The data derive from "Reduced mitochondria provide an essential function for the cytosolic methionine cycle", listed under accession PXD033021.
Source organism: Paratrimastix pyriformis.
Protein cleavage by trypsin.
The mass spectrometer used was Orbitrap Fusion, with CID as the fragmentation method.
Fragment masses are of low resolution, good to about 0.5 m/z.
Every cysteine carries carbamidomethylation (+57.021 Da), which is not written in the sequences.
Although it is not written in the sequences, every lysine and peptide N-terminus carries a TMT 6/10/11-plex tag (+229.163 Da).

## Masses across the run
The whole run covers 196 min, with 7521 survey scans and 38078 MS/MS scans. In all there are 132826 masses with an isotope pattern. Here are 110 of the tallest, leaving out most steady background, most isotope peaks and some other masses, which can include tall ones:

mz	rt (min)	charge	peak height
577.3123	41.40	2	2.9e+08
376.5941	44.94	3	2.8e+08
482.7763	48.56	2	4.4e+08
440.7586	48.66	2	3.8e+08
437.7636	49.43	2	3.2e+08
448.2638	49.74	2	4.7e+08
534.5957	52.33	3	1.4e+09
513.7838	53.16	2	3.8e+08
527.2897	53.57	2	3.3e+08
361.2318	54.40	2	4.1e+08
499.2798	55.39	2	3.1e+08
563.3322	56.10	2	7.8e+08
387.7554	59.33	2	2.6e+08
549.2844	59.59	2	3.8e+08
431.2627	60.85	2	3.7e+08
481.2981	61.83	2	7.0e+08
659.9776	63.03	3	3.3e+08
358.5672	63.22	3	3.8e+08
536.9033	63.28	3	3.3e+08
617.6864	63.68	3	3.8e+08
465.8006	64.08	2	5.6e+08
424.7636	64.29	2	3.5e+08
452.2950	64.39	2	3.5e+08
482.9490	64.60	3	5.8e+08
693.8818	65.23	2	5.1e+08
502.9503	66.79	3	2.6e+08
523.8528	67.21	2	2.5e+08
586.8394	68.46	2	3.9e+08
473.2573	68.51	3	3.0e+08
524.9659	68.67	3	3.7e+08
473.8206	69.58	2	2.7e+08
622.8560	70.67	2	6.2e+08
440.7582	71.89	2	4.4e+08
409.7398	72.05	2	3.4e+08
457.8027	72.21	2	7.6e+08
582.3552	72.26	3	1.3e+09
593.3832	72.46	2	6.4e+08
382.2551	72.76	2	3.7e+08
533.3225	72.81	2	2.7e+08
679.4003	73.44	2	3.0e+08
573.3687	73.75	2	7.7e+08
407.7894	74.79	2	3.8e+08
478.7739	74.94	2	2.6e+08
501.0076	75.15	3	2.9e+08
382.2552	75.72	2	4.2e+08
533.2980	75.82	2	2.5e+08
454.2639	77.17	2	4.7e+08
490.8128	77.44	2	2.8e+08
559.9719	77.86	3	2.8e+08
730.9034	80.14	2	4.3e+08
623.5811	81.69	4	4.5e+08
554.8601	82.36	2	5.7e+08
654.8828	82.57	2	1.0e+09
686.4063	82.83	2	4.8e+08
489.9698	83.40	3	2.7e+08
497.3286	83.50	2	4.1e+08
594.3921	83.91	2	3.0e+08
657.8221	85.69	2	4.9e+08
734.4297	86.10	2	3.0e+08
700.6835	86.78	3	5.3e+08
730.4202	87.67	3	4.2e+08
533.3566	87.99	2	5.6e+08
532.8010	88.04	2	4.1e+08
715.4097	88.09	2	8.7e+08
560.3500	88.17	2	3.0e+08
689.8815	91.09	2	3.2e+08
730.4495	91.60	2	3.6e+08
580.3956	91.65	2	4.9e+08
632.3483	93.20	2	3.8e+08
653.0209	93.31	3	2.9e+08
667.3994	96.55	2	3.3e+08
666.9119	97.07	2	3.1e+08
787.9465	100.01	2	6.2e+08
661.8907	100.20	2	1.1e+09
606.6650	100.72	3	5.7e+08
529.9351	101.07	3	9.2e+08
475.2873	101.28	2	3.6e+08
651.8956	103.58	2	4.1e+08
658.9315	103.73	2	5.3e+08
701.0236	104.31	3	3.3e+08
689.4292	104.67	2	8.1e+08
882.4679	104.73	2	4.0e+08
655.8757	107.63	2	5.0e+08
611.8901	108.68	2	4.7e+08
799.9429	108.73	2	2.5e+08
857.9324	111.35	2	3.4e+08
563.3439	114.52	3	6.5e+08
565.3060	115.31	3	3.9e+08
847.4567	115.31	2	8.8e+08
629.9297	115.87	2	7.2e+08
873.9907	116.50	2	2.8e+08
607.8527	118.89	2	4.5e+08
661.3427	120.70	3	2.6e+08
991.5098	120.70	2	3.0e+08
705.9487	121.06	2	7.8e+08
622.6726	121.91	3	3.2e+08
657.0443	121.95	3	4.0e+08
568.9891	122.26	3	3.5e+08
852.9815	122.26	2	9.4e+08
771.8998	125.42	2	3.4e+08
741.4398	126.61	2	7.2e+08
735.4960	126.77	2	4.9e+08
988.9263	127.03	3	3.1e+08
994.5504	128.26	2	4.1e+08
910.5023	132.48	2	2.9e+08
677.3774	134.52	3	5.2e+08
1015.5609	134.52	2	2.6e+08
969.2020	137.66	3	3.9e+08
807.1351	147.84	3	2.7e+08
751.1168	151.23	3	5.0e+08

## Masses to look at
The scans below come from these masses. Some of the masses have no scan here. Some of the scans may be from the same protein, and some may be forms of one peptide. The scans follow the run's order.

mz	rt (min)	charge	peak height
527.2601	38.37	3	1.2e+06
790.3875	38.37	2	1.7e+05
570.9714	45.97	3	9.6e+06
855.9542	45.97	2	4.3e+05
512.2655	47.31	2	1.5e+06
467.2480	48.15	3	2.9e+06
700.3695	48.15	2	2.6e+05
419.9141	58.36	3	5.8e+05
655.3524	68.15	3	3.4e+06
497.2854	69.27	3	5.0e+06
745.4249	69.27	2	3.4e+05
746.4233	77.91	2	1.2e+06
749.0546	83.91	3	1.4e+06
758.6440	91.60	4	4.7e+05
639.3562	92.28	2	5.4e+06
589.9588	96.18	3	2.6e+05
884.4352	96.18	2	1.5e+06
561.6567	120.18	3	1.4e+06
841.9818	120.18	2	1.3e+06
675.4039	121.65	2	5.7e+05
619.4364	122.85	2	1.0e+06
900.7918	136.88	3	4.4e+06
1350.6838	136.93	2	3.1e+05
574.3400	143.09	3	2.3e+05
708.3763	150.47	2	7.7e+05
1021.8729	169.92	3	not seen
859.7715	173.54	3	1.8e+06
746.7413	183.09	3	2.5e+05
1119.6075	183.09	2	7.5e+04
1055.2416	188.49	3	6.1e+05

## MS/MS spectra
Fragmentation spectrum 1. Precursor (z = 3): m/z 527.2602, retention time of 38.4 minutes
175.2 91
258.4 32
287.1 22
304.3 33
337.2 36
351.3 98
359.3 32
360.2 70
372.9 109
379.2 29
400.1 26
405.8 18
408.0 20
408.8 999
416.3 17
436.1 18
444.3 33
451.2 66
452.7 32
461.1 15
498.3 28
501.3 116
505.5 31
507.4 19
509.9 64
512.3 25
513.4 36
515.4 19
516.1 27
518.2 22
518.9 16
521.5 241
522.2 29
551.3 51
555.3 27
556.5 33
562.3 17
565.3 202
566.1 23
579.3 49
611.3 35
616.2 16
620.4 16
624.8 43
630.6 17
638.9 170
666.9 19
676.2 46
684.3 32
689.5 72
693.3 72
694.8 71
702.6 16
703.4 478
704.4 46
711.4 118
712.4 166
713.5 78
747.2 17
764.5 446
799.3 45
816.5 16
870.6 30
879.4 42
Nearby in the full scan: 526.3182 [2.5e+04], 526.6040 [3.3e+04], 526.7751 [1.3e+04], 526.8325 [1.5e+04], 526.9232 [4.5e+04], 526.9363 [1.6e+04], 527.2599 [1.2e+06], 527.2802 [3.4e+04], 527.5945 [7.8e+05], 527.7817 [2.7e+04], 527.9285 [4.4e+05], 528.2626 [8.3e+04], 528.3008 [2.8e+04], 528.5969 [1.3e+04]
Ion assignments: 175.2: y1 +R, 304.3: y2 +E, 451.2: y3 +F, 579.3: y4 +Q, 693.3: y5 +N, 764.5: y6 +A, 879.4: y7 +D, 611.3: y10^2 +RGE, 359.3: b1 +E, 351.3: b4^2 +RGE, 408.8: b5^2 +D, 444.3: b6^2 +A, 501.3: b7^2 +N, 565.3: b8^2 +Q, 638.9: b9^2 +F, 703.4: b10^2 +E, 498.3: b2-NH3, 555.3: b3-NH3, 521.5: precursor-H2O^3
Plausible peptides:
- ERGEDANQFER, very strong

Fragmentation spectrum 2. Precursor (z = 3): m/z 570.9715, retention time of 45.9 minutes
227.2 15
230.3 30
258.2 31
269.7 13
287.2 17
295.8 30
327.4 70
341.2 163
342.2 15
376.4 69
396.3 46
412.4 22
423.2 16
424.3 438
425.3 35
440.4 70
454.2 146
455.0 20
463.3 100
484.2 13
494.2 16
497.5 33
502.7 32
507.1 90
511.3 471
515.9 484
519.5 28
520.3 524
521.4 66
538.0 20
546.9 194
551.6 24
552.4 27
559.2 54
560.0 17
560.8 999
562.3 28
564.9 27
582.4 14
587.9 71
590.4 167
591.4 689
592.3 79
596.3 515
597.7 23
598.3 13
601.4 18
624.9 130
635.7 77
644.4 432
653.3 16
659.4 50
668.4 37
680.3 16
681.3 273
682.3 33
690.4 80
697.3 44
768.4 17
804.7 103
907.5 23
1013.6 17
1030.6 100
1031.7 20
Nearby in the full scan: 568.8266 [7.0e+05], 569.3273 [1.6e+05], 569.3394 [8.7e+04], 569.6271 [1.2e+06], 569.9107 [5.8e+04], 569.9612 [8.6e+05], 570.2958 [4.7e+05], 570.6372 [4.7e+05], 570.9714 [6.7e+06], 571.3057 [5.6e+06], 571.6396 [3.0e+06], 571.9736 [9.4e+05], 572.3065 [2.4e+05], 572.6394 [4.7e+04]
Ion assignments: 376.4: y1 +K, 463.3: y2 +S, 520.3: y3 +G, 591.4: y4 +A, 690.4: y5 +V, 1030.6: y8 +PEN, 515.9: y8^2, 644.4: y10^2 +PC, 287.2: b1 +G, 424.3: b2 +H, 681.3: b4 +PC, 341.2: b4^2, 907.5: b6 +PE, 454.2: b6^2, 511.3: b7^2 +N, 560.8: b8^2 +V, 624.9: b10^2 +AG, 668.4: b11^2 +S, 396.3: a2, 507.1: y8-H2O^2 or y8-NH3^2, 596.3: b9^2 or y9^2, 425.3: b2 iso1, 592.3: y4 iso1, 682.3: b4 iso1, 1031.7: y8 iso1
Plausible peptides:
- GHPCPENVAGSK, very strong

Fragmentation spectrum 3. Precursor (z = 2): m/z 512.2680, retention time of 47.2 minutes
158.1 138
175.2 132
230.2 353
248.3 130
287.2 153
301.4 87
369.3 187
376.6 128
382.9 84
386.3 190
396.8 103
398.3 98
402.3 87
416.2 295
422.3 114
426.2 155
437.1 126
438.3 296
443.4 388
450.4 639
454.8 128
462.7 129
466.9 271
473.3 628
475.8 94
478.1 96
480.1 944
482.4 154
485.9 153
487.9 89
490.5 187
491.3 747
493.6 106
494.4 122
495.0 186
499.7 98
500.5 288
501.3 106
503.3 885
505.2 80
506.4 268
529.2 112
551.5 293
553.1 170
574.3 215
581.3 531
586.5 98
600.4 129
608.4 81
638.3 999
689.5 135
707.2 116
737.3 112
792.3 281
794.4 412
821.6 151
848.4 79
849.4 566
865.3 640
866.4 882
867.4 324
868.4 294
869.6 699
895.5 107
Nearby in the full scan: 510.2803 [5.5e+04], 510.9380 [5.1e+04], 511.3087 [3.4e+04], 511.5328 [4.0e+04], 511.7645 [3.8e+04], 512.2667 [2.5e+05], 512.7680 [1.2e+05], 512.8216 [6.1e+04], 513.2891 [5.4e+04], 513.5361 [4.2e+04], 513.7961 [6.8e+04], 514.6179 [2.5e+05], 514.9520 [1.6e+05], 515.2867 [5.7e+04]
Ion assignments: 175.2: y1 +R, 386.3: y4 +PGG, 443.4: y5 +G, 574.3: y6 +M, 737.3: y7 +Y, 287.2: b1 +G, 450.4: b2 +Y, 581.3: b3 +M, 638.3: b4 +G, 792.3: b6 +PG, 849.4: b7 +G, 158.1: y1-NH3, 426.2: y5-NH3, 422.3: a2, 369.3: y7^2 or y4-NH3, 503.3: precursor-H2O^2
Plausible peptides:
- GYMGPGGR, moderate

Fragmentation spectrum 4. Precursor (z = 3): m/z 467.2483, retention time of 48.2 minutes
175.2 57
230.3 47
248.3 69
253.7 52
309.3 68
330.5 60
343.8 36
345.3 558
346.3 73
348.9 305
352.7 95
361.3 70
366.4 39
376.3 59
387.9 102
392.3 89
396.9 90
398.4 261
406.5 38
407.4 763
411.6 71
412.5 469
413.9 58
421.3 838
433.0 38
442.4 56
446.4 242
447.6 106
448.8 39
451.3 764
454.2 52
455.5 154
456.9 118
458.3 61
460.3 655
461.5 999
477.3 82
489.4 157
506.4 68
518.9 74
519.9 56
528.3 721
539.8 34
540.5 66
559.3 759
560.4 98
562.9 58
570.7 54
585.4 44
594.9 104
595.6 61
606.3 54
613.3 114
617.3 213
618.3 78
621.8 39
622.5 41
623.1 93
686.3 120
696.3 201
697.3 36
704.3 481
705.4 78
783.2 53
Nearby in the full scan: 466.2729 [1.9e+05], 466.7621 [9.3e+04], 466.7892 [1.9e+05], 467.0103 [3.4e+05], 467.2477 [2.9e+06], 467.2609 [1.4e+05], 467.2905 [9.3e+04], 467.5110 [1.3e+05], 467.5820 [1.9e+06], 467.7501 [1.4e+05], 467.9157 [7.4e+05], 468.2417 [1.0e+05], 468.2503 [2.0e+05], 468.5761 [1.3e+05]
Ion assignments: 175.2: y1 +R, 345.3: y3 +IG, 460.3: y4 +D, 559.3: y5 +V, 696.3: y6 +H, 348.9: y6^2, 392.3: y7^2 +S, 361.3: b1 +M, 489.4: b2 +Q, 617.3: b3 +Q, 704.3: b4 +S, 421.3: b5^2 +H, 528.3: b7^2 +VD, 613.3: b9^2 +IG, 686.3: b4-H2O, 412.5: b5-H2O^2, 461.5: precursor-H2O^3, 560.4: y5 iso1, 618.3: b3 iso1, 697.3: y6 iso1, 705.4: b4 iso1
Plausible peptides:
- MQQSHVDIGR, very strong

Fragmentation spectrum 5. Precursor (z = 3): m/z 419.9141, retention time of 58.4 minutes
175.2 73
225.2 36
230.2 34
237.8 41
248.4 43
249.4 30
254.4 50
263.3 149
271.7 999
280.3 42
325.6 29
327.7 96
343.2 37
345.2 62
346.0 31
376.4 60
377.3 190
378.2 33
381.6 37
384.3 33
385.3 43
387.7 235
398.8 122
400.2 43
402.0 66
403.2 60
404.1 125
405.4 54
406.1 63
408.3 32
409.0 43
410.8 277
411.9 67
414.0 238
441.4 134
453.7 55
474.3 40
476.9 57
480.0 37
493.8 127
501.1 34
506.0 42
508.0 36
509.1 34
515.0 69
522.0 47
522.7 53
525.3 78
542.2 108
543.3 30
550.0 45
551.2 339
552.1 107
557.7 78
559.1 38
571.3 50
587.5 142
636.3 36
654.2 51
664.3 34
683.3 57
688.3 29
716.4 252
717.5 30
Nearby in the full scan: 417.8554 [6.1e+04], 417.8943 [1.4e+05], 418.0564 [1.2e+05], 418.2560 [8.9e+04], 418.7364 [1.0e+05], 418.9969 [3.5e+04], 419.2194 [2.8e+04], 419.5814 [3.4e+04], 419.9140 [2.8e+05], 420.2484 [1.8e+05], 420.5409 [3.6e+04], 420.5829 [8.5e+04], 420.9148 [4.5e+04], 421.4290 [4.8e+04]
Ion assignments: 175.2: y1 +R, 271.7: y4^2 +NRP, 441.4: y7^2 +PIE, 377.3: b1 +F, 474.3: b2 +P, 587.5: b3 +I, 716.4: b4 +E, 493.8: b6^2 +NR, 542.2: y4 or b7^2, 414.0: precursor-H2O^3, 378.2: b1 iso1, 717.5: b4 iso1
Plausible peptides:
- FPIENRPR, moderate

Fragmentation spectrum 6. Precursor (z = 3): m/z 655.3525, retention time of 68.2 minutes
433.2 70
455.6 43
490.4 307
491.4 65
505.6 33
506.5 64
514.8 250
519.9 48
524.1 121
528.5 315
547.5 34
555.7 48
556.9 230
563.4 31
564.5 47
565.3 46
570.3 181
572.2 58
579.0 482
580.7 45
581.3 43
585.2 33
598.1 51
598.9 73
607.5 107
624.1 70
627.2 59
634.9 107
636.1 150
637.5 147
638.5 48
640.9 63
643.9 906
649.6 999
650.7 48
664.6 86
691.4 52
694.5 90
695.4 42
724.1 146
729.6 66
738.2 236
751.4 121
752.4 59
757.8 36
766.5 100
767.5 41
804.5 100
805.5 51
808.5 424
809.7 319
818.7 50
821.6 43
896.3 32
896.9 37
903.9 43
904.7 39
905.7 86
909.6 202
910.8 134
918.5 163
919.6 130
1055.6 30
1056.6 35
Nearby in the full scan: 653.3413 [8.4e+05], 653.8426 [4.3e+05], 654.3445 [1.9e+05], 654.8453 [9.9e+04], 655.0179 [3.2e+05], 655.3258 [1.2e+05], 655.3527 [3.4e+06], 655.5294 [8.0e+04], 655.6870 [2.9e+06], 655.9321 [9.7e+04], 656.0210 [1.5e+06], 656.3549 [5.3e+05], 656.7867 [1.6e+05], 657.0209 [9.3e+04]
Ion assignments: 433.2: y2 +GK, 490.4: y3 +G, 694.5: y5 +GF, 751.4: y6 +G, 808.5: y7 +G, 909.6: y8 +T, 524.1: y9^2 +H, 691.4: b4, 804.5: b5 +I, 918.5: b6 +N, 1055.6: b7 +H, 528.5: b7^2, 579.0: b8^2 +T, 607.5: b9^2 +G, 636.1: b10^2 +G, 664.6: b11^2 +G, 738.2: b12^2 +F, 766.5: b13^2 +G, 637.5: y11^2 or y4, 649.6: precursor-H2O^3, 491.4: y3 iso1, 695.4: y5 iso1, 752.4: y6 iso1, 805.5: b5 iso1, 910.8: y8 iso1
Plausible peptides:
- VTCTINHTGGGFGGK, very strong

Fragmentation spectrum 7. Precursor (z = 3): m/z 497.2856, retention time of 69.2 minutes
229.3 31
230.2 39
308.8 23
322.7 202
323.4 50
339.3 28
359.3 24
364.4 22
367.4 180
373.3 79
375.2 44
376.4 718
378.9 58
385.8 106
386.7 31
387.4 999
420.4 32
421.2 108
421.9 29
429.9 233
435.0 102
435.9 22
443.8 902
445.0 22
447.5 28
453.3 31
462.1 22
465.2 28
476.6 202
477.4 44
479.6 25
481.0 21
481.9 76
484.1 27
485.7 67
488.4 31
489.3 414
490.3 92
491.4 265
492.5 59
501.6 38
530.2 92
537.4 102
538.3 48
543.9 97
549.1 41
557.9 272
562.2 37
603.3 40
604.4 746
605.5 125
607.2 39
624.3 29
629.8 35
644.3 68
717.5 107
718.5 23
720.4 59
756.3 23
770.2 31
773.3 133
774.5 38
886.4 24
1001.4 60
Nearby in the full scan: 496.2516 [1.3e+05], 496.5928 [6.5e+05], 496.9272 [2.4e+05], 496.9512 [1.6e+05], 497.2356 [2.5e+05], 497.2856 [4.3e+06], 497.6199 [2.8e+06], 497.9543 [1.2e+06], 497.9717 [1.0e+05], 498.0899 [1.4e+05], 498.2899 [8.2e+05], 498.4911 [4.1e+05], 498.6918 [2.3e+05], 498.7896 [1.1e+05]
Ion assignments: 376.4: y1 +K, 489.3: y2 +I, 604.4: y3 +D, 717.5: y4 +L, 481.0: y6^2 +NE, 367.4: b1 +H, 530.2: b2 +Y, 644.3: b3 +N, 322.7: b3^2, 773.3: b4 +E, 387.4: b4^2, 886.4: b5 +L, 443.8: b5^2, 1001.4: b6 +D, 557.9: b7^2 +I, 435.0: b5-H2O^2, 491.4: precursor-H2O^3, 490.3: y2 iso1, 605.5: y3 iso1, 718.5: y4 iso1, 774.5: b4 iso1
Plausible peptides:
- HYNELDIK, very strong

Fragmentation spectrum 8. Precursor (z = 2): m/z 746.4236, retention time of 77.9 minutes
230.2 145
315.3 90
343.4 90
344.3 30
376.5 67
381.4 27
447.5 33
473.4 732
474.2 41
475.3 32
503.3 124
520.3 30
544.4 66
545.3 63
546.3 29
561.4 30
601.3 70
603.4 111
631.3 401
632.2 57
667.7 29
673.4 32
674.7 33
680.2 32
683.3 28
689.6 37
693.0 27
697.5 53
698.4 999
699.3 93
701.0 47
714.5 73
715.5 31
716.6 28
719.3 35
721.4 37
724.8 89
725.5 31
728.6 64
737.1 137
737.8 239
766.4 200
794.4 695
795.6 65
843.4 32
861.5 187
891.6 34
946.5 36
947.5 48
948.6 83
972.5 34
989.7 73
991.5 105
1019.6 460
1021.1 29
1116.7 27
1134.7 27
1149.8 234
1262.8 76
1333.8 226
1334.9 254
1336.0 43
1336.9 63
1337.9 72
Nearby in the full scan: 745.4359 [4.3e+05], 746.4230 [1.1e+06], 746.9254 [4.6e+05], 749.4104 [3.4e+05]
Ion assignments: 376.5: y1 +K, 473.4: y2 +P, 544.4: y3 +A, 698.4: y5 +PG, 861.5: y6 +Y, 989.7: y7 +Q, 1149.8: y8 +C, 343.4: b1 +L, 503.3: b2 +C, 631.3: b3 +Q, 794.4: b4 +Y, 891.6: b5 +P, 948.6: b6 +G, 1019.6: b7 +A, 1116.7: b8 +P, 972.5: y7-NH3, 315.3: a1, 603.4: a3, 474.2: y2 iso1, 632.2: b3 iso1, 699.3: y5 iso1
Plausible peptides:
- LCQYPGAPK, very strong

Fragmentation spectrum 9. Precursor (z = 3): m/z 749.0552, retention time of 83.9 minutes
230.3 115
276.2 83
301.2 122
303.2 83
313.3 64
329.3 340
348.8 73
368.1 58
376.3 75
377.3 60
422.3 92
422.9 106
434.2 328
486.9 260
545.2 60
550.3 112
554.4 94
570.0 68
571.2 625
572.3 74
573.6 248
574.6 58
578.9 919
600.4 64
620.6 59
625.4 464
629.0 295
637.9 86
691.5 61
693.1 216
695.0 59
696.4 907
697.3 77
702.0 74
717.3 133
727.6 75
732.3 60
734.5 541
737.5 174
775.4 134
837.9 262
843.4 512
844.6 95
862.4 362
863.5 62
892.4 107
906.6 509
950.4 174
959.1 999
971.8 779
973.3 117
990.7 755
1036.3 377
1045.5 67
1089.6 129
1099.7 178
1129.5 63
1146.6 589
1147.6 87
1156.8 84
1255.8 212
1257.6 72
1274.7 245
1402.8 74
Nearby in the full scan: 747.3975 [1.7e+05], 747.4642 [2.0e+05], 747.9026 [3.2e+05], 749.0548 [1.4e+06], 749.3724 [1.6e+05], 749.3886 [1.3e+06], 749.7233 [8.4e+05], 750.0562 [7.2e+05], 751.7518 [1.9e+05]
Ion assignments: 303.2: y2 +QR, 434.2: y3 +M, 571.2: y4 +H, 734.5: y5 +Y, 368.1: y5^2, 862.4: y6 +Q, 990.7: y7 +Q, 1089.6: y8 +V, 1146.6: y9 +G, 573.6: y9^2, 1274.7: y10 +Q, 637.9: y10^2, 1402.8: y11 +Q, 702.0: y11^2, 775.4: y12^2 +F, 959.1: y17^2, 329.3: b1 +V, 554.4: b4 +PAG, 625.4: b5 +A, 313.3: b5^2, 696.4: b6 +A, 348.8: b6^2, 843.4: b7 +F, 422.3: b7^2, 1099.7: b9 +QQ, 550.3: b9^2, 1156.8: b10 +G, 578.9: b10^2, 1255.8: b11 +V, 906.6: b15^2, 1036.3: b17^2 +MQ, 717.3: y5-NH3, 973.3: y7-NH3, 1129.5: y9-NH3, 1257.6: y10-NH3, 570.0: b10-H2O^2, 301.2: a1, 837.9: b14^2 or y14-NH3^2, 971.8: b16^2 or b8, 572.3: y4 iso1, 697.3: b6 iso1, 844.6: b7 iso1, 863.5: y6 iso1, 1147.6: y9 iso1
Plausible peptides:
- VPAGAAFQQGVQQYHMQR, very strong

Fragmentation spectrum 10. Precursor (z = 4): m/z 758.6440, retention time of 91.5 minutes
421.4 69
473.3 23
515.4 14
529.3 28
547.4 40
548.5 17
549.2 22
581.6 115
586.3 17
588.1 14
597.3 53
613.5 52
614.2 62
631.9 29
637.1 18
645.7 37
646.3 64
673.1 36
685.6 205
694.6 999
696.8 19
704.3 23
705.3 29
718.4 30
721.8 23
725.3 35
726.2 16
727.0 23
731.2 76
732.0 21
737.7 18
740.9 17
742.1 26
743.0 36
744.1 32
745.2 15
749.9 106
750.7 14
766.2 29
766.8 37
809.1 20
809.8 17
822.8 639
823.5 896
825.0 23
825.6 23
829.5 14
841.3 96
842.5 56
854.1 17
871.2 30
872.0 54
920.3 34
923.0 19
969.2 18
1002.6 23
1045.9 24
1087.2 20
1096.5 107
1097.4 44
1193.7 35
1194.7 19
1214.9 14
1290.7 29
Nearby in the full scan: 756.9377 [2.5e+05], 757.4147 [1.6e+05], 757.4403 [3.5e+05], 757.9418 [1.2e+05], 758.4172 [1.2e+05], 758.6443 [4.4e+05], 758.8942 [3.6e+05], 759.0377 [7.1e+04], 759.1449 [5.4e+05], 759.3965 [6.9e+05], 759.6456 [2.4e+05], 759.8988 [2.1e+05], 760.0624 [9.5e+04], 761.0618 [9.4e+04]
Ion assignments: 529.3: y4, 841.3: y8, 1096.5: y11 +PGT, 1193.7: y12 +P, 597.3: y12^2, 1290.7: y13 +P, 694.6: y14^2 +P, 631.9: b10^2, 822.8: b14^2, 685.6: y14-H2O^2, 1097.4: y11 iso1, 1194.7: y12 iso1
Plausible peptides:
- ATTLEGPPHEPTALPPPPGTPASGCPPR, very strong

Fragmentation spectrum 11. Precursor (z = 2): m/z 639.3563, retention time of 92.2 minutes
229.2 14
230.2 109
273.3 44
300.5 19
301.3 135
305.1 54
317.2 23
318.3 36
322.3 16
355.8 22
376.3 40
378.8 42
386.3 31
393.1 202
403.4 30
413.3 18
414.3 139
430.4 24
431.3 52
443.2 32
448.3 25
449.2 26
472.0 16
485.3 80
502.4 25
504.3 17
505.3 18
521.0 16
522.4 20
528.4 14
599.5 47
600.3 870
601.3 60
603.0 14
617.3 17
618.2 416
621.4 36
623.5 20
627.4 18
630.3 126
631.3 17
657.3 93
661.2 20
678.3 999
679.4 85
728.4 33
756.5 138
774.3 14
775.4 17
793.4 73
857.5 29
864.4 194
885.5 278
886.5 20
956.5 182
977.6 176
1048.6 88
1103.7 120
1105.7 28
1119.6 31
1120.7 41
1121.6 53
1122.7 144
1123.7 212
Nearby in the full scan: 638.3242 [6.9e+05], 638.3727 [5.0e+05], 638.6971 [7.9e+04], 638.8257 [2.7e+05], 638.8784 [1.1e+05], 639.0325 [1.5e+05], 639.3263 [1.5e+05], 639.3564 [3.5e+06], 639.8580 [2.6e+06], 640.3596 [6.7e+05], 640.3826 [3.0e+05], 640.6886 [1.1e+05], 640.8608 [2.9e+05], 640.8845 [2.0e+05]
Ion assignments: 393.1: y3 +AFR, 522.4: y4 +E, 621.4: y5 +V, 678.3: y6 +G, 793.4: y7 +D, 864.4: y8 +A, 977.6: y9 +I, 301.3: b1 +A, 414.3: b2 +I, 485.3: b3 +A, 600.3: b4 +D, 657.3: b5 +G, 756.5: b6 +V, 885.5: b7 +E, 956.5: b8 +A, 1103.7: b9 +F, 305.1: y2-NH3, 376.3: y3-NH3, 775.4: y7-H2O, 273.3: a1, 386.3: a2, 728.4: a6, 857.5: a7, 630.3: precursor-H2O^2, 601.3: b4 iso1, 679.4: y6 iso1, 886.5: b7 iso1
Plausible peptides:
- AIADGVEAFR, very strong

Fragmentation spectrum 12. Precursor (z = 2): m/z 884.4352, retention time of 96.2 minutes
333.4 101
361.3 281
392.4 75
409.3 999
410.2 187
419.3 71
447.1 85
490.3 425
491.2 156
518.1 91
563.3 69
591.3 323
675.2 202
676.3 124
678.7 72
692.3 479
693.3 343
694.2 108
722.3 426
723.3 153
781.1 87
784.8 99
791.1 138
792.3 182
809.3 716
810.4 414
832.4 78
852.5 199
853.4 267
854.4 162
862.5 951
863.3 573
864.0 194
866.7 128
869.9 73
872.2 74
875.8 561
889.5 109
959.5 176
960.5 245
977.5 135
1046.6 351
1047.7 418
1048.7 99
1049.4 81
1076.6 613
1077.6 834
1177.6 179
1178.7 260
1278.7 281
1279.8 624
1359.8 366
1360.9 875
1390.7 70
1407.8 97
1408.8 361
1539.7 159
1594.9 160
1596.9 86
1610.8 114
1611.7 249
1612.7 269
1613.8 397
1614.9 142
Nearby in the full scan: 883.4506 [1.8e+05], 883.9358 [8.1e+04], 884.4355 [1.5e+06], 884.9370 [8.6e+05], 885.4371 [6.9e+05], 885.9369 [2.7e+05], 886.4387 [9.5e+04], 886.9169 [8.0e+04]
Ion assignments: 409.3: y3 +YAR, 692.3: y6 +PAD, 1046.6: y10, 1177.6: y11 +M, 1278.7: y12 +T, 1407.8: y13 +E, 361.3: b1 +M, 490.3: b2 +E, 591.3: b3 +T, 722.3: b4 +M, 809.3: b5 +S, 977.5: b7 +AP, 1076.6: b8 +V, 1359.8: b11 +PAD, 392.4: y3-NH3, 675.2: y6-NH3, 1390.7: y13-NH3, 862.5: b6-H2O, 333.4: a1, 563.3: a3, 852.5: a6, 959.5: y9 or b7-H2O, 875.8: precursor-H2O^2, 410.2: y3 iso1, 491.2: b2 iso1, 723.3: b4 iso1, 810.4: b5 iso1, 863.3: b6-H2O iso1
Plausible peptides:
- METMSAPVPADYAR, very strong

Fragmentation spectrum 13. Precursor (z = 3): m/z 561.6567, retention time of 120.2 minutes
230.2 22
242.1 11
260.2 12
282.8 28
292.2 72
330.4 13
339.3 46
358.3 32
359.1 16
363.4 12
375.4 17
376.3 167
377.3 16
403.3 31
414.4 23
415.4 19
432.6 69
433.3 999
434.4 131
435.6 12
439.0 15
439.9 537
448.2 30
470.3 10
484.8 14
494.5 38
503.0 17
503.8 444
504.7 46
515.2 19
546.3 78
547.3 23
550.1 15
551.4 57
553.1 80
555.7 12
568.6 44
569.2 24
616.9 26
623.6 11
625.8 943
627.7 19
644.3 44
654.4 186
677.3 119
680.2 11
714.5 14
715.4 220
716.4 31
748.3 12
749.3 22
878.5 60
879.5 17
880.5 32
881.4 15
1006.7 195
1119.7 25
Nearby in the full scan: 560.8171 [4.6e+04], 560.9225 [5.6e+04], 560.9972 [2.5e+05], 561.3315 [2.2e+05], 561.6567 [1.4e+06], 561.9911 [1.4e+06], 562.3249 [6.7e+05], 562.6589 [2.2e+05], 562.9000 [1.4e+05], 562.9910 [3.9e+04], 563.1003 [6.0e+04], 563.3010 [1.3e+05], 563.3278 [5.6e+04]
Ion assignments: 376.3: y1 +K, 433.3: y2 +G, 282.8: y3^2 +M, 677.3: y4 +L, 339.3: y4^2, 403.3: y5^2 +Q, 414.4: b2 +AL, 644.3: b4 +TE, 715.4: b5 +A, 878.5: b6 +Y, 439.9: b6^2, 1006.7: b7 +Q, 503.8: b7^2, 1119.7: b8 +L, 625.8: b9^2 +M, 654.4: b10^2 +G, 546.3: y3-H2O, 551.4: b8-H2O^2, 616.9: b9-H2O^2, 377.3: y1 iso1, 434.4: y2 iso1, 716.4: b5 iso1, 879.5: b6 iso1
Plausible peptides:
- ALTEAYQLMGK, very strong

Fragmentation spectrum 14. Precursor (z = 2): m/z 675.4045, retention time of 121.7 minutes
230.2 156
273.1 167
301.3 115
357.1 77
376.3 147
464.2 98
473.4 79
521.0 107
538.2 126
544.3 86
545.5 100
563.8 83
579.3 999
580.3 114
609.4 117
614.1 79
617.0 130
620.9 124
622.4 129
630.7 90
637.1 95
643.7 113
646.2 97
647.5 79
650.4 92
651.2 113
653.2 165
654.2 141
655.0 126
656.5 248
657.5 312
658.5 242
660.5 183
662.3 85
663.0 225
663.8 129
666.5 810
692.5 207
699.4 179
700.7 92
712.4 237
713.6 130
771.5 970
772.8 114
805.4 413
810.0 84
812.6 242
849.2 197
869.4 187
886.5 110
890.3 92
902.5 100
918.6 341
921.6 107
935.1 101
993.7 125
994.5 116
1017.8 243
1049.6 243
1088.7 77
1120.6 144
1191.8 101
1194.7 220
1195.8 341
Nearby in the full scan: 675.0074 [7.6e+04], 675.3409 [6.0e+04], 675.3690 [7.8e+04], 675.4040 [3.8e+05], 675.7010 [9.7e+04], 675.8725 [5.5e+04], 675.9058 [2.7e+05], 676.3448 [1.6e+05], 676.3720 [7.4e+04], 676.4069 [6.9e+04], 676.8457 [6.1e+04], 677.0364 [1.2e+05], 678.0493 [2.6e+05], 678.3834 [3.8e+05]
Ion assignments: 545.5: y5, 771.5: y7 +LL, 886.5: y8 +D, 1049.6: y9 +Y, 301.3: b1 +A, 464.2: b2 +Y, 579.3: b3 +D, 692.5: b4 +L, 805.4: b5 +L, 918.6: b6 +L, 1017.8: b7 +V, 1088.7: b8 +A, 666.5: precursor-H2O^2, 580.3: b3 iso1
Plausible peptides:
- AYDLLLVASR, very strong

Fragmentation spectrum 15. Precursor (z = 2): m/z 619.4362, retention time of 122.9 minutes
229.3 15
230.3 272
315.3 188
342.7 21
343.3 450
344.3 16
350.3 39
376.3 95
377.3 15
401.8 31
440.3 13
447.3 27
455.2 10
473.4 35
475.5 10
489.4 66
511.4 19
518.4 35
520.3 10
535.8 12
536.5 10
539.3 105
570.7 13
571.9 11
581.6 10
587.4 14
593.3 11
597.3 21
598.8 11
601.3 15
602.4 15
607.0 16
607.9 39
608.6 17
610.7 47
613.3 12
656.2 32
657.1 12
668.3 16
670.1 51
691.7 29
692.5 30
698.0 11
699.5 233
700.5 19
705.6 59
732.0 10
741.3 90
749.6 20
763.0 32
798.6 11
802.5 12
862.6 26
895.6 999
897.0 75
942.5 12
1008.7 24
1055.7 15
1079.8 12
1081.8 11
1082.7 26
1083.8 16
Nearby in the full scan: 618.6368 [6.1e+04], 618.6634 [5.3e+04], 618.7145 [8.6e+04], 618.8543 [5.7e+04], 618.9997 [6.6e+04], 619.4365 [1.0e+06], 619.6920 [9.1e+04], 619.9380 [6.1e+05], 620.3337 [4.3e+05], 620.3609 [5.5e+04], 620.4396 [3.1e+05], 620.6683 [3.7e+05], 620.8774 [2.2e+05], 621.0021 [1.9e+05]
Ion assignments: 376.3: y1 +K, 489.4: y2 +L, 699.5: y4 +PI, 350.3: y4^2, 895.6: y6 +PV, 343.3: b1 +I, 539.3: b3 +PV, 862.6: b6 +PIL, 315.3: a1, 377.3: y1 iso1, 700.5: y4 iso1
Plausible peptides:
- IPVPILK, strong

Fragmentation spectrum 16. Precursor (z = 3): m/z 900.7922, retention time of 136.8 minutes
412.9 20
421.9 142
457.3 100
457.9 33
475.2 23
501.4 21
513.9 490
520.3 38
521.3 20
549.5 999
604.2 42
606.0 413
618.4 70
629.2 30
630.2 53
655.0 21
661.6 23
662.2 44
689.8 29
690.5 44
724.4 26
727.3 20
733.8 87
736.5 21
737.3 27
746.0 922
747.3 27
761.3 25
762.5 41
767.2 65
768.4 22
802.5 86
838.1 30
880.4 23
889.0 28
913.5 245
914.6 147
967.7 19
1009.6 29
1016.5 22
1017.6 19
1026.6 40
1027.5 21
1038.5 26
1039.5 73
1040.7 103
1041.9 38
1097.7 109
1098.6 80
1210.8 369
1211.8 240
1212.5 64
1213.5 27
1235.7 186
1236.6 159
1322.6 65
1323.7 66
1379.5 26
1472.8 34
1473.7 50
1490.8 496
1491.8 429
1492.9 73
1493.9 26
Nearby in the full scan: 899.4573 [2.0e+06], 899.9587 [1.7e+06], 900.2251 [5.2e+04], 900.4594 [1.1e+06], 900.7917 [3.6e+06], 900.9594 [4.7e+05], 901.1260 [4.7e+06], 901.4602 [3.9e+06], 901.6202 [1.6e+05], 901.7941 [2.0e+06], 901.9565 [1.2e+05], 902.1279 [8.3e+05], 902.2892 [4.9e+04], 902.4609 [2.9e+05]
Ion assignments: 475.2: y4, 880.4: y7 +LYE, 1009.6: y8 +E, 1235.7: y10 +PE, 618.4: y10^2, 1322.6: y11 +S, 1490.8: y13 +PA, 746.0: y13^2, 802.5: y14^2 +L, 501.4: b3 +SLA, 421.9: b6^2 +EDP, 913.5: b7 +A, 1026.6: b8 +L, 513.9: b8^2, 1097.7: b9 +A, 549.5: b9^2, 1210.8: b10 +L, 606.0: b10^2, 733.8: b13^2 +PAS, 1472.8: y13-H2O, 1473.7: y13-NH3, 724.4: b13-H2O^2, 457.3: y4-H2O or b7^2, 914.6: b7 iso1, 1027.5: b8 iso1, 1098.6: b9 iso1, 1211.8: b10 iso1, 1236.6: y10 iso1, 1323.7: y11 iso1, 1491.8: y13 iso1
Plausible peptides:
- SLAEDPALALPASPEELYENEGR, very strong

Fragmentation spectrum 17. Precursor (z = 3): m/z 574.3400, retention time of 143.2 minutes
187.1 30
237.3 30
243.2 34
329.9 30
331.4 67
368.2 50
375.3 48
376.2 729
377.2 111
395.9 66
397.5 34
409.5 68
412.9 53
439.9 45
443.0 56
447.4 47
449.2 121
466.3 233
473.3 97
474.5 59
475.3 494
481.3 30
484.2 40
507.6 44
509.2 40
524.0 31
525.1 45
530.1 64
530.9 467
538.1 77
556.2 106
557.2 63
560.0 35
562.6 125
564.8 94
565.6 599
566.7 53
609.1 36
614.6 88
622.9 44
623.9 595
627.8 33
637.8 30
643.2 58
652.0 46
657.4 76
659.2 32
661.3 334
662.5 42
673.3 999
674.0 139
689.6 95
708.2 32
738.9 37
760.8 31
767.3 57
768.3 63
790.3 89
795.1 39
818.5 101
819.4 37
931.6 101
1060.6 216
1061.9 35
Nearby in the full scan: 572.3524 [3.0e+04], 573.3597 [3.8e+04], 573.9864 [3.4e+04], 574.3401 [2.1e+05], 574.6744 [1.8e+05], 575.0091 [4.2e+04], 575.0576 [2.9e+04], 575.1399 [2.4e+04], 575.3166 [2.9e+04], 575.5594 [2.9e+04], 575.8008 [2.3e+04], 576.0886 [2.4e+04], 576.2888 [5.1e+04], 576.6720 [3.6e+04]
Ion assignments: 376.2: y1 +K, 475.3: y2 +V, 661.3: y3 +W, 790.3: y4 +E, 689.6: b5, 818.5: b6 +E, 931.6: b7 +I, 466.3: b7^2, 1060.6: b8 +E, 530.9: b8^2, 623.9: b9^2 +W, 673.3: b10^2 +V, 377.2: y1 iso1, 819.4: b6 iso1
Plausible peptides:
- GAFLAEIEWVK, very strong

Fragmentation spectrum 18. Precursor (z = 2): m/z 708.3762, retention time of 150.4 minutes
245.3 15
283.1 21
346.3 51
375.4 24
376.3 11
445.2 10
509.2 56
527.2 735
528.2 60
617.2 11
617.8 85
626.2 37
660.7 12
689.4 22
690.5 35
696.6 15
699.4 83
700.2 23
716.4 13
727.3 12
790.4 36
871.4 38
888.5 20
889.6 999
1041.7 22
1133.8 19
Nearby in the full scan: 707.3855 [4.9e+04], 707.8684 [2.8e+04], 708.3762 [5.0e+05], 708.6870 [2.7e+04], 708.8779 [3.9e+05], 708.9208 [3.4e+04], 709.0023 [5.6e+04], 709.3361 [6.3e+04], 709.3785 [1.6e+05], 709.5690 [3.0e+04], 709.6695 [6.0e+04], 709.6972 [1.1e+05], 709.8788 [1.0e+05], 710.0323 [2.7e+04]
Ion assignments: 283.1: y2 +TY, 527.2: y4 +PF, 626.2: y5 +V, 689.4: b5, 790.4: b6 +T, 889.6: b7 +V, 617.8: b10^2 +PFT, 509.2: y4-H2O, 871.4: b7-H2O, 346.3: a2, 699.4: precursor-H2O^2, 528.2: y4 iso1
Plausible peptides:
- SGAMLTVPFTY, very strong

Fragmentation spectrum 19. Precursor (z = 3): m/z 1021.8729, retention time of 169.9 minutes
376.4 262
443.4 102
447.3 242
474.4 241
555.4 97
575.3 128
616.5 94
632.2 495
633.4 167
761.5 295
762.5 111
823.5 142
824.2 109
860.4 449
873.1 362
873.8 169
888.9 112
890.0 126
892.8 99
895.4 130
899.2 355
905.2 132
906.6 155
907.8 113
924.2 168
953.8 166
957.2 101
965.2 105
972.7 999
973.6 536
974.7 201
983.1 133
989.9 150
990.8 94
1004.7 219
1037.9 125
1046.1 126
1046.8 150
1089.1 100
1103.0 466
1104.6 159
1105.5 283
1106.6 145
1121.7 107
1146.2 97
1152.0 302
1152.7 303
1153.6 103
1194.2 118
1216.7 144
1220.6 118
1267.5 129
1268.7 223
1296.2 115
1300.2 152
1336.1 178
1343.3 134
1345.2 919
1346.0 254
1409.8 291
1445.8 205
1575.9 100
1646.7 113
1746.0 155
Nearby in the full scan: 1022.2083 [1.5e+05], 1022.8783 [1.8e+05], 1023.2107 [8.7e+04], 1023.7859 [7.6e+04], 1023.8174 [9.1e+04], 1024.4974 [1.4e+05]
Ion assignments: 376.4: y1 +K, 447.3: y2 +A, 575.3: y3 +Q, 632.2: y4 +G, 761.5: y5 +E, 860.4: y6 +V, 1268.7: y21^2, 1445.8: b11, 823.5: b13^2 +EA, 873.1: b14^2 +V, 972.7: b16^2 +QA, 1046.1: b17^2 +F, 1103.0: b18^2 +L, 1152.0: b19^2 +V, 1216.7: b20^2 +E, 1345.2: b23^2 +GQA, 965.2: y16-H2O^2, 1300.2: b22-H2O^2, 633.4: y4 iso1, 762.5: y5 iso1
Plausible peptides:
- SPNEFTPDNTLEAVQAFLVEGQAK, strong

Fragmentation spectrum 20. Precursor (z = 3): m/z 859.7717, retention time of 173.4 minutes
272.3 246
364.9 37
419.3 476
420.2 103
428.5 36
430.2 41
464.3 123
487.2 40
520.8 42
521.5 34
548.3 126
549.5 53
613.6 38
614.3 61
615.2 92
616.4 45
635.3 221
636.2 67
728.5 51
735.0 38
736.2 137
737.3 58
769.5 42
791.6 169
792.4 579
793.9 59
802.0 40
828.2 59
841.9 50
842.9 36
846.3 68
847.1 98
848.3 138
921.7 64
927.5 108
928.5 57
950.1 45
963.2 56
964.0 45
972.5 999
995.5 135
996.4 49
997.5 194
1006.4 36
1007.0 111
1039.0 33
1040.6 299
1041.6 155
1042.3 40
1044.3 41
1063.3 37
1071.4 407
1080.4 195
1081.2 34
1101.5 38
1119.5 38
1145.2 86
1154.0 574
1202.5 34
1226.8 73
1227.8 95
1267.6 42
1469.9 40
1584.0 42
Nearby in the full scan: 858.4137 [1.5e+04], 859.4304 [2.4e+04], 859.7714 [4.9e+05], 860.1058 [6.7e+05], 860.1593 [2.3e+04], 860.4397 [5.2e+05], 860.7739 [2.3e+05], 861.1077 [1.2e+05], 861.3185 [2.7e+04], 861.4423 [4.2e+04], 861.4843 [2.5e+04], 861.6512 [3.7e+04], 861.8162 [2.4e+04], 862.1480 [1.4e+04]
Ion assignments: 272.3: y2 +PR, 419.3: y3 +F, 548.3: y4 +E, 635.3: y5 +S, 736.2: y6 +T, 995.5: y8 +MQ, 769.5: y12^2, 487.2: b3 +GEA, 615.2: b4 +Q, 728.5: b5 +L, 927.5: b7 +QA, 464.3: b7^2, 1040.6: b8 +I, 1226.8: b9 +W, 1469.9: b11 +DQ, 921.7: b14^2 +LMQ, 972.5: b15^2 +T, 1080.4: b17^2 +SE, 1154.0: b18^2 +F, 846.3: y7-H2O, 848.3: b13-H2O^2, 1071.4: b17-H2O^2, 420.2: y3 iso1, 549.5: y4 iso1, 616.4: b4 iso1, 636.2: y5 iso1, 737.3: y6 iso1, 928.5: b7 iso1, 996.4: y8 iso1, 1041.6: b8 iso1
Plausible peptides:
- GEAQLQAIWDQLMQTSEFPR, very strong

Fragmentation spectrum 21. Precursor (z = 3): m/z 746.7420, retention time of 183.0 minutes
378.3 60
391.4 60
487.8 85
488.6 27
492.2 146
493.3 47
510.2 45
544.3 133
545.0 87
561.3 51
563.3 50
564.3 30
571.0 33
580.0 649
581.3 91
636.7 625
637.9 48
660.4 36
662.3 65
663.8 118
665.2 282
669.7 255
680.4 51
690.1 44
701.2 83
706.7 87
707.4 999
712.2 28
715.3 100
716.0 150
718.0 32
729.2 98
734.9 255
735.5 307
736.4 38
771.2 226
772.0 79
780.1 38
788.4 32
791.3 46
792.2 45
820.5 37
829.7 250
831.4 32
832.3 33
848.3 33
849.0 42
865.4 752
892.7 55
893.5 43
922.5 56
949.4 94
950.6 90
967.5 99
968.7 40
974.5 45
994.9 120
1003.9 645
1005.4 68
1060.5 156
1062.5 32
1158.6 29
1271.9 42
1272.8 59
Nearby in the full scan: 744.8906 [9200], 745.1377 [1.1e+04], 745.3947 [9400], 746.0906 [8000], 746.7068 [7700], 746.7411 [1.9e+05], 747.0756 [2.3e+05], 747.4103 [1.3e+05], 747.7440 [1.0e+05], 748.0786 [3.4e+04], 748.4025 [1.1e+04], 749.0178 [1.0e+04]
Ion assignments: 510.2: y4, 581.3: y5 +A, 680.4: y6 +V, 967.5: y9 +GTE, 788.4: b6, 974.5: b8 +GE, 487.8: b8^2, 544.3: b9^2 +L, 1158.6: b10 +A, 580.0: b10^2, 1271.9: b11 +I, 636.7: b11^2, 665.2: b12^2 +G, 715.3: b13^2 +T, 780.1: b14^2 +E, 829.7: b15^2 +V, 865.4: b16^2 +A, 1003.9: b18^2 +NY, 1060.5: b19^2 +L, 492.2: y4-H2O, 563.3: y5-H2O, 662.3: y6-H2O, 949.4: y9-H2O, 706.7: b13-H2O^2, 771.2: b14-H2O^2
Plausible peptides:
- SVSTLAGELAIGTEVANYLT, strong

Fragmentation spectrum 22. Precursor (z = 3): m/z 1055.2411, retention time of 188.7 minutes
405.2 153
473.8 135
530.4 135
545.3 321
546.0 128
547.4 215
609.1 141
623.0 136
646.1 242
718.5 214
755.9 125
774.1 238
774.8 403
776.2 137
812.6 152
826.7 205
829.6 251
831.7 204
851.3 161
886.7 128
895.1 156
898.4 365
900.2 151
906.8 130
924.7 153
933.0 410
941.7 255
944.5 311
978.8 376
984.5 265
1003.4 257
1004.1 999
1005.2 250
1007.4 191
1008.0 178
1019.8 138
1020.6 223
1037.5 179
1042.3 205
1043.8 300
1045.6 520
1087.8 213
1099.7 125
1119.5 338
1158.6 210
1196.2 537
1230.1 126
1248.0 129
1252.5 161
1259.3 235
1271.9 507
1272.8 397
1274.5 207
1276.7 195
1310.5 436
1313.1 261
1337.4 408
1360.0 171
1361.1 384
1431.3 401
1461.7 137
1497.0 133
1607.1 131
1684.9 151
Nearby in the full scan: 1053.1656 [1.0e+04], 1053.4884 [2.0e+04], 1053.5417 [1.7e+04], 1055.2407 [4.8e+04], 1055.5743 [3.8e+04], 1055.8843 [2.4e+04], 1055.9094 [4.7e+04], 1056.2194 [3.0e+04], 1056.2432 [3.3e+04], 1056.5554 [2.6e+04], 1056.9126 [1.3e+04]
Ion assignments: 545.3: y5, 944.5: y10, 1045.6: y11 +T, 718.5: y14^2 +NYL, 1087.8: b9, 1271.9: b11 +AI, 829.6: b15^2, 1310.5: b25^2, 1431.3: b28^2 +AAV, 1003.4: y20^2 or b18^2, 1158.6: y12 or b10, 1272.8: b11 iso1
Plausible peptides:
- SVSTLAGELAIGTEVANYLTGLGATAAVER, strong

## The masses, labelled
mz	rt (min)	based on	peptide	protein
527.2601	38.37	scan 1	ERGEDANQFER	Root hair defective 3 gtp-binding protein (A0ABQ8UDQ5)
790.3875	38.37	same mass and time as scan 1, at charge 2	ERGEDANQFER	Root hair defective 3 gtp-binding protein (A0ABQ8UDQ5)
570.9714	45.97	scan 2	GHPCPENVAGSK	Xanthine dehydrogenase (A0ABQ8UI25)
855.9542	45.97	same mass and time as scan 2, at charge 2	GHPCPENVAGSK	Xanthine dehydrogenase (A0ABQ8UI25)
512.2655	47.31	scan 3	GYMGPGGR (uncertain)	Heparan-alpha-glucosaminide N-acetyltransferase (A0ABQ8UAY2), if the peptide is right
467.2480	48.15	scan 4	MQQSHVDIGR	N-alpha-acetyltransferase 25 (A0ABQ8UIZ6)
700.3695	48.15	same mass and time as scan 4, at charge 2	MQQSHVDIGR	N-alpha-acetyltransferase 25 (A0ABQ8UIZ6)
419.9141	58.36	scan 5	FPIENRPR (uncertain)	Nuclear protein localization protein 4 (A0ABQ8UJ45), if the peptide is right
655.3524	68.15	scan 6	VTCTINHTGGGFGGK	Xanthine dehydrogenase (A0ABQ8UI25)
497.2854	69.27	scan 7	HYNELDIK	N-alpha-acetyltransferase 25 (A0ABQ8UIZ6)
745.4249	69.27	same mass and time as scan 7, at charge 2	HYNELDIK	N-alpha-acetyltransferase 25 (A0ABQ8UIZ6)
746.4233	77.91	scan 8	LCQYPGAPK	Root hair defective 3 gtp-binding protein (A0ABQ8UDQ5)
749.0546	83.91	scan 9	VPAGAAFQQGVQQYHMQR	Nuclear protein localization protein 4 (A0ABQ8UJ45)
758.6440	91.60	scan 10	ATTLEGPPHEPTALPPPPGTPASGCPPR	Root hair defective 3 gtp-binding protein (A0ABQ8UDQ5)
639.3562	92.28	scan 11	AIADGVEAFR	N-alpha-acetyltransferase 25 (A0ABQ8UIZ6)
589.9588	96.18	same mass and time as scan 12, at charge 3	METMSAPVPADYAR	Nuclear protein localization protein 4 (A0ABQ8UJ45)
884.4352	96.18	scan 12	METMSAPVPADYAR	Nuclear protein localization protein 4 (A0ABQ8UJ45)
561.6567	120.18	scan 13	ALTEAYQLMGK	N-alpha-acetyltransferase 25 (A0ABQ8UIZ6)
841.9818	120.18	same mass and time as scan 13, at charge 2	ALTEAYQLMGK	N-alpha-acetyltransferase 25 (A0ABQ8UIZ6)
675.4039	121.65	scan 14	AYDLLLVASR	N-alpha-acetyltransferase 25 (A0ABQ8UIZ6)
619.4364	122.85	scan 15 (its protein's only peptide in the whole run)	IPVPILK	Pre-mRNA-splicing factor 38 (A0ABQ8UTC3) (rests on one peptide)
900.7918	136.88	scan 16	SLAEDPALALPASPEELYENEGR	N-alpha-acetyltransferase 25 (A0ABQ8UIZ6)
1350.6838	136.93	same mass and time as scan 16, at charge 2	SLAEDPALALPASPEELYENEGR	N-alpha-acetyltransferase 25 (A0ABQ8UIZ6)
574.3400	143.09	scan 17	GAFLAEIEWVK	N-alpha-acetyltransferase 25 (A0ABQ8UIZ6)
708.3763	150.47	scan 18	SGAMLTVPFTY	Xanthine dehydrogenase (A0ABQ8UI25)
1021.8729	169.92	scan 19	SPNEFTPDNTLEAVQAFLVEGQAK	N-alpha-acetyltransferase 25 (A0ABQ8UIZ6)
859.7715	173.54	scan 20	GEAQLQAIWDQLMQTSEFPR	Xanthine dehydrogenase (A0ABQ8UI25)
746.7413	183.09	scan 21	SVSTLAGELAIGTEVANYLT	Xanthine dehydrogenase (A0ABQ8UI25)
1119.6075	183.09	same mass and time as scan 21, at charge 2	SVSTLAGELAIGTEVANYLT	Xanthine dehydrogenase (A0ABQ8UI25)
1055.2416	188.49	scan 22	SVSTLAGELAIGTEVANYLTGLGATAAVER	Xanthine dehydrogenase (A0ABQ8UI25)

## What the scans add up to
- Scans 1, 8 and 10: 3 peptides of Root hair defective 3 gtp-binding protein (PAPYR_8142, A0ABQ8UDQ5). These scans cover residues 111-138, 173-183 and 226-234 of its 452 residues.
- Scans 2, 6, 18, 20, 21 and 22: 6 peptides of Xanthine dehydrogenase (PAPYR_7178, A0ABQ8UI25). These scans cover residues 256-285, 742-756, 933-952, 1190-1200 and 1219-1230 of its 1290 residues.
- Scans 4, 7, 11, 13, 14, 16, 17 and 19: 8 peptides of N-alpha-acetyltransferase 25 (PAPYR_5013, A0ABQ8UIZ6). These scans cover residues 79-89, 321-344, 352-362, 651-660, 716-723, 749-758, 1098-1120 and 1125-1134 of its 1157 residues.
- Scans 9 and 12: 2 peptides of Nuclear protein localization protein 4 (PAPYR_5351, A0ABQ8UJ45). These scans cover residues 375-406 of its 653 residues. Scan 5 may belong here too.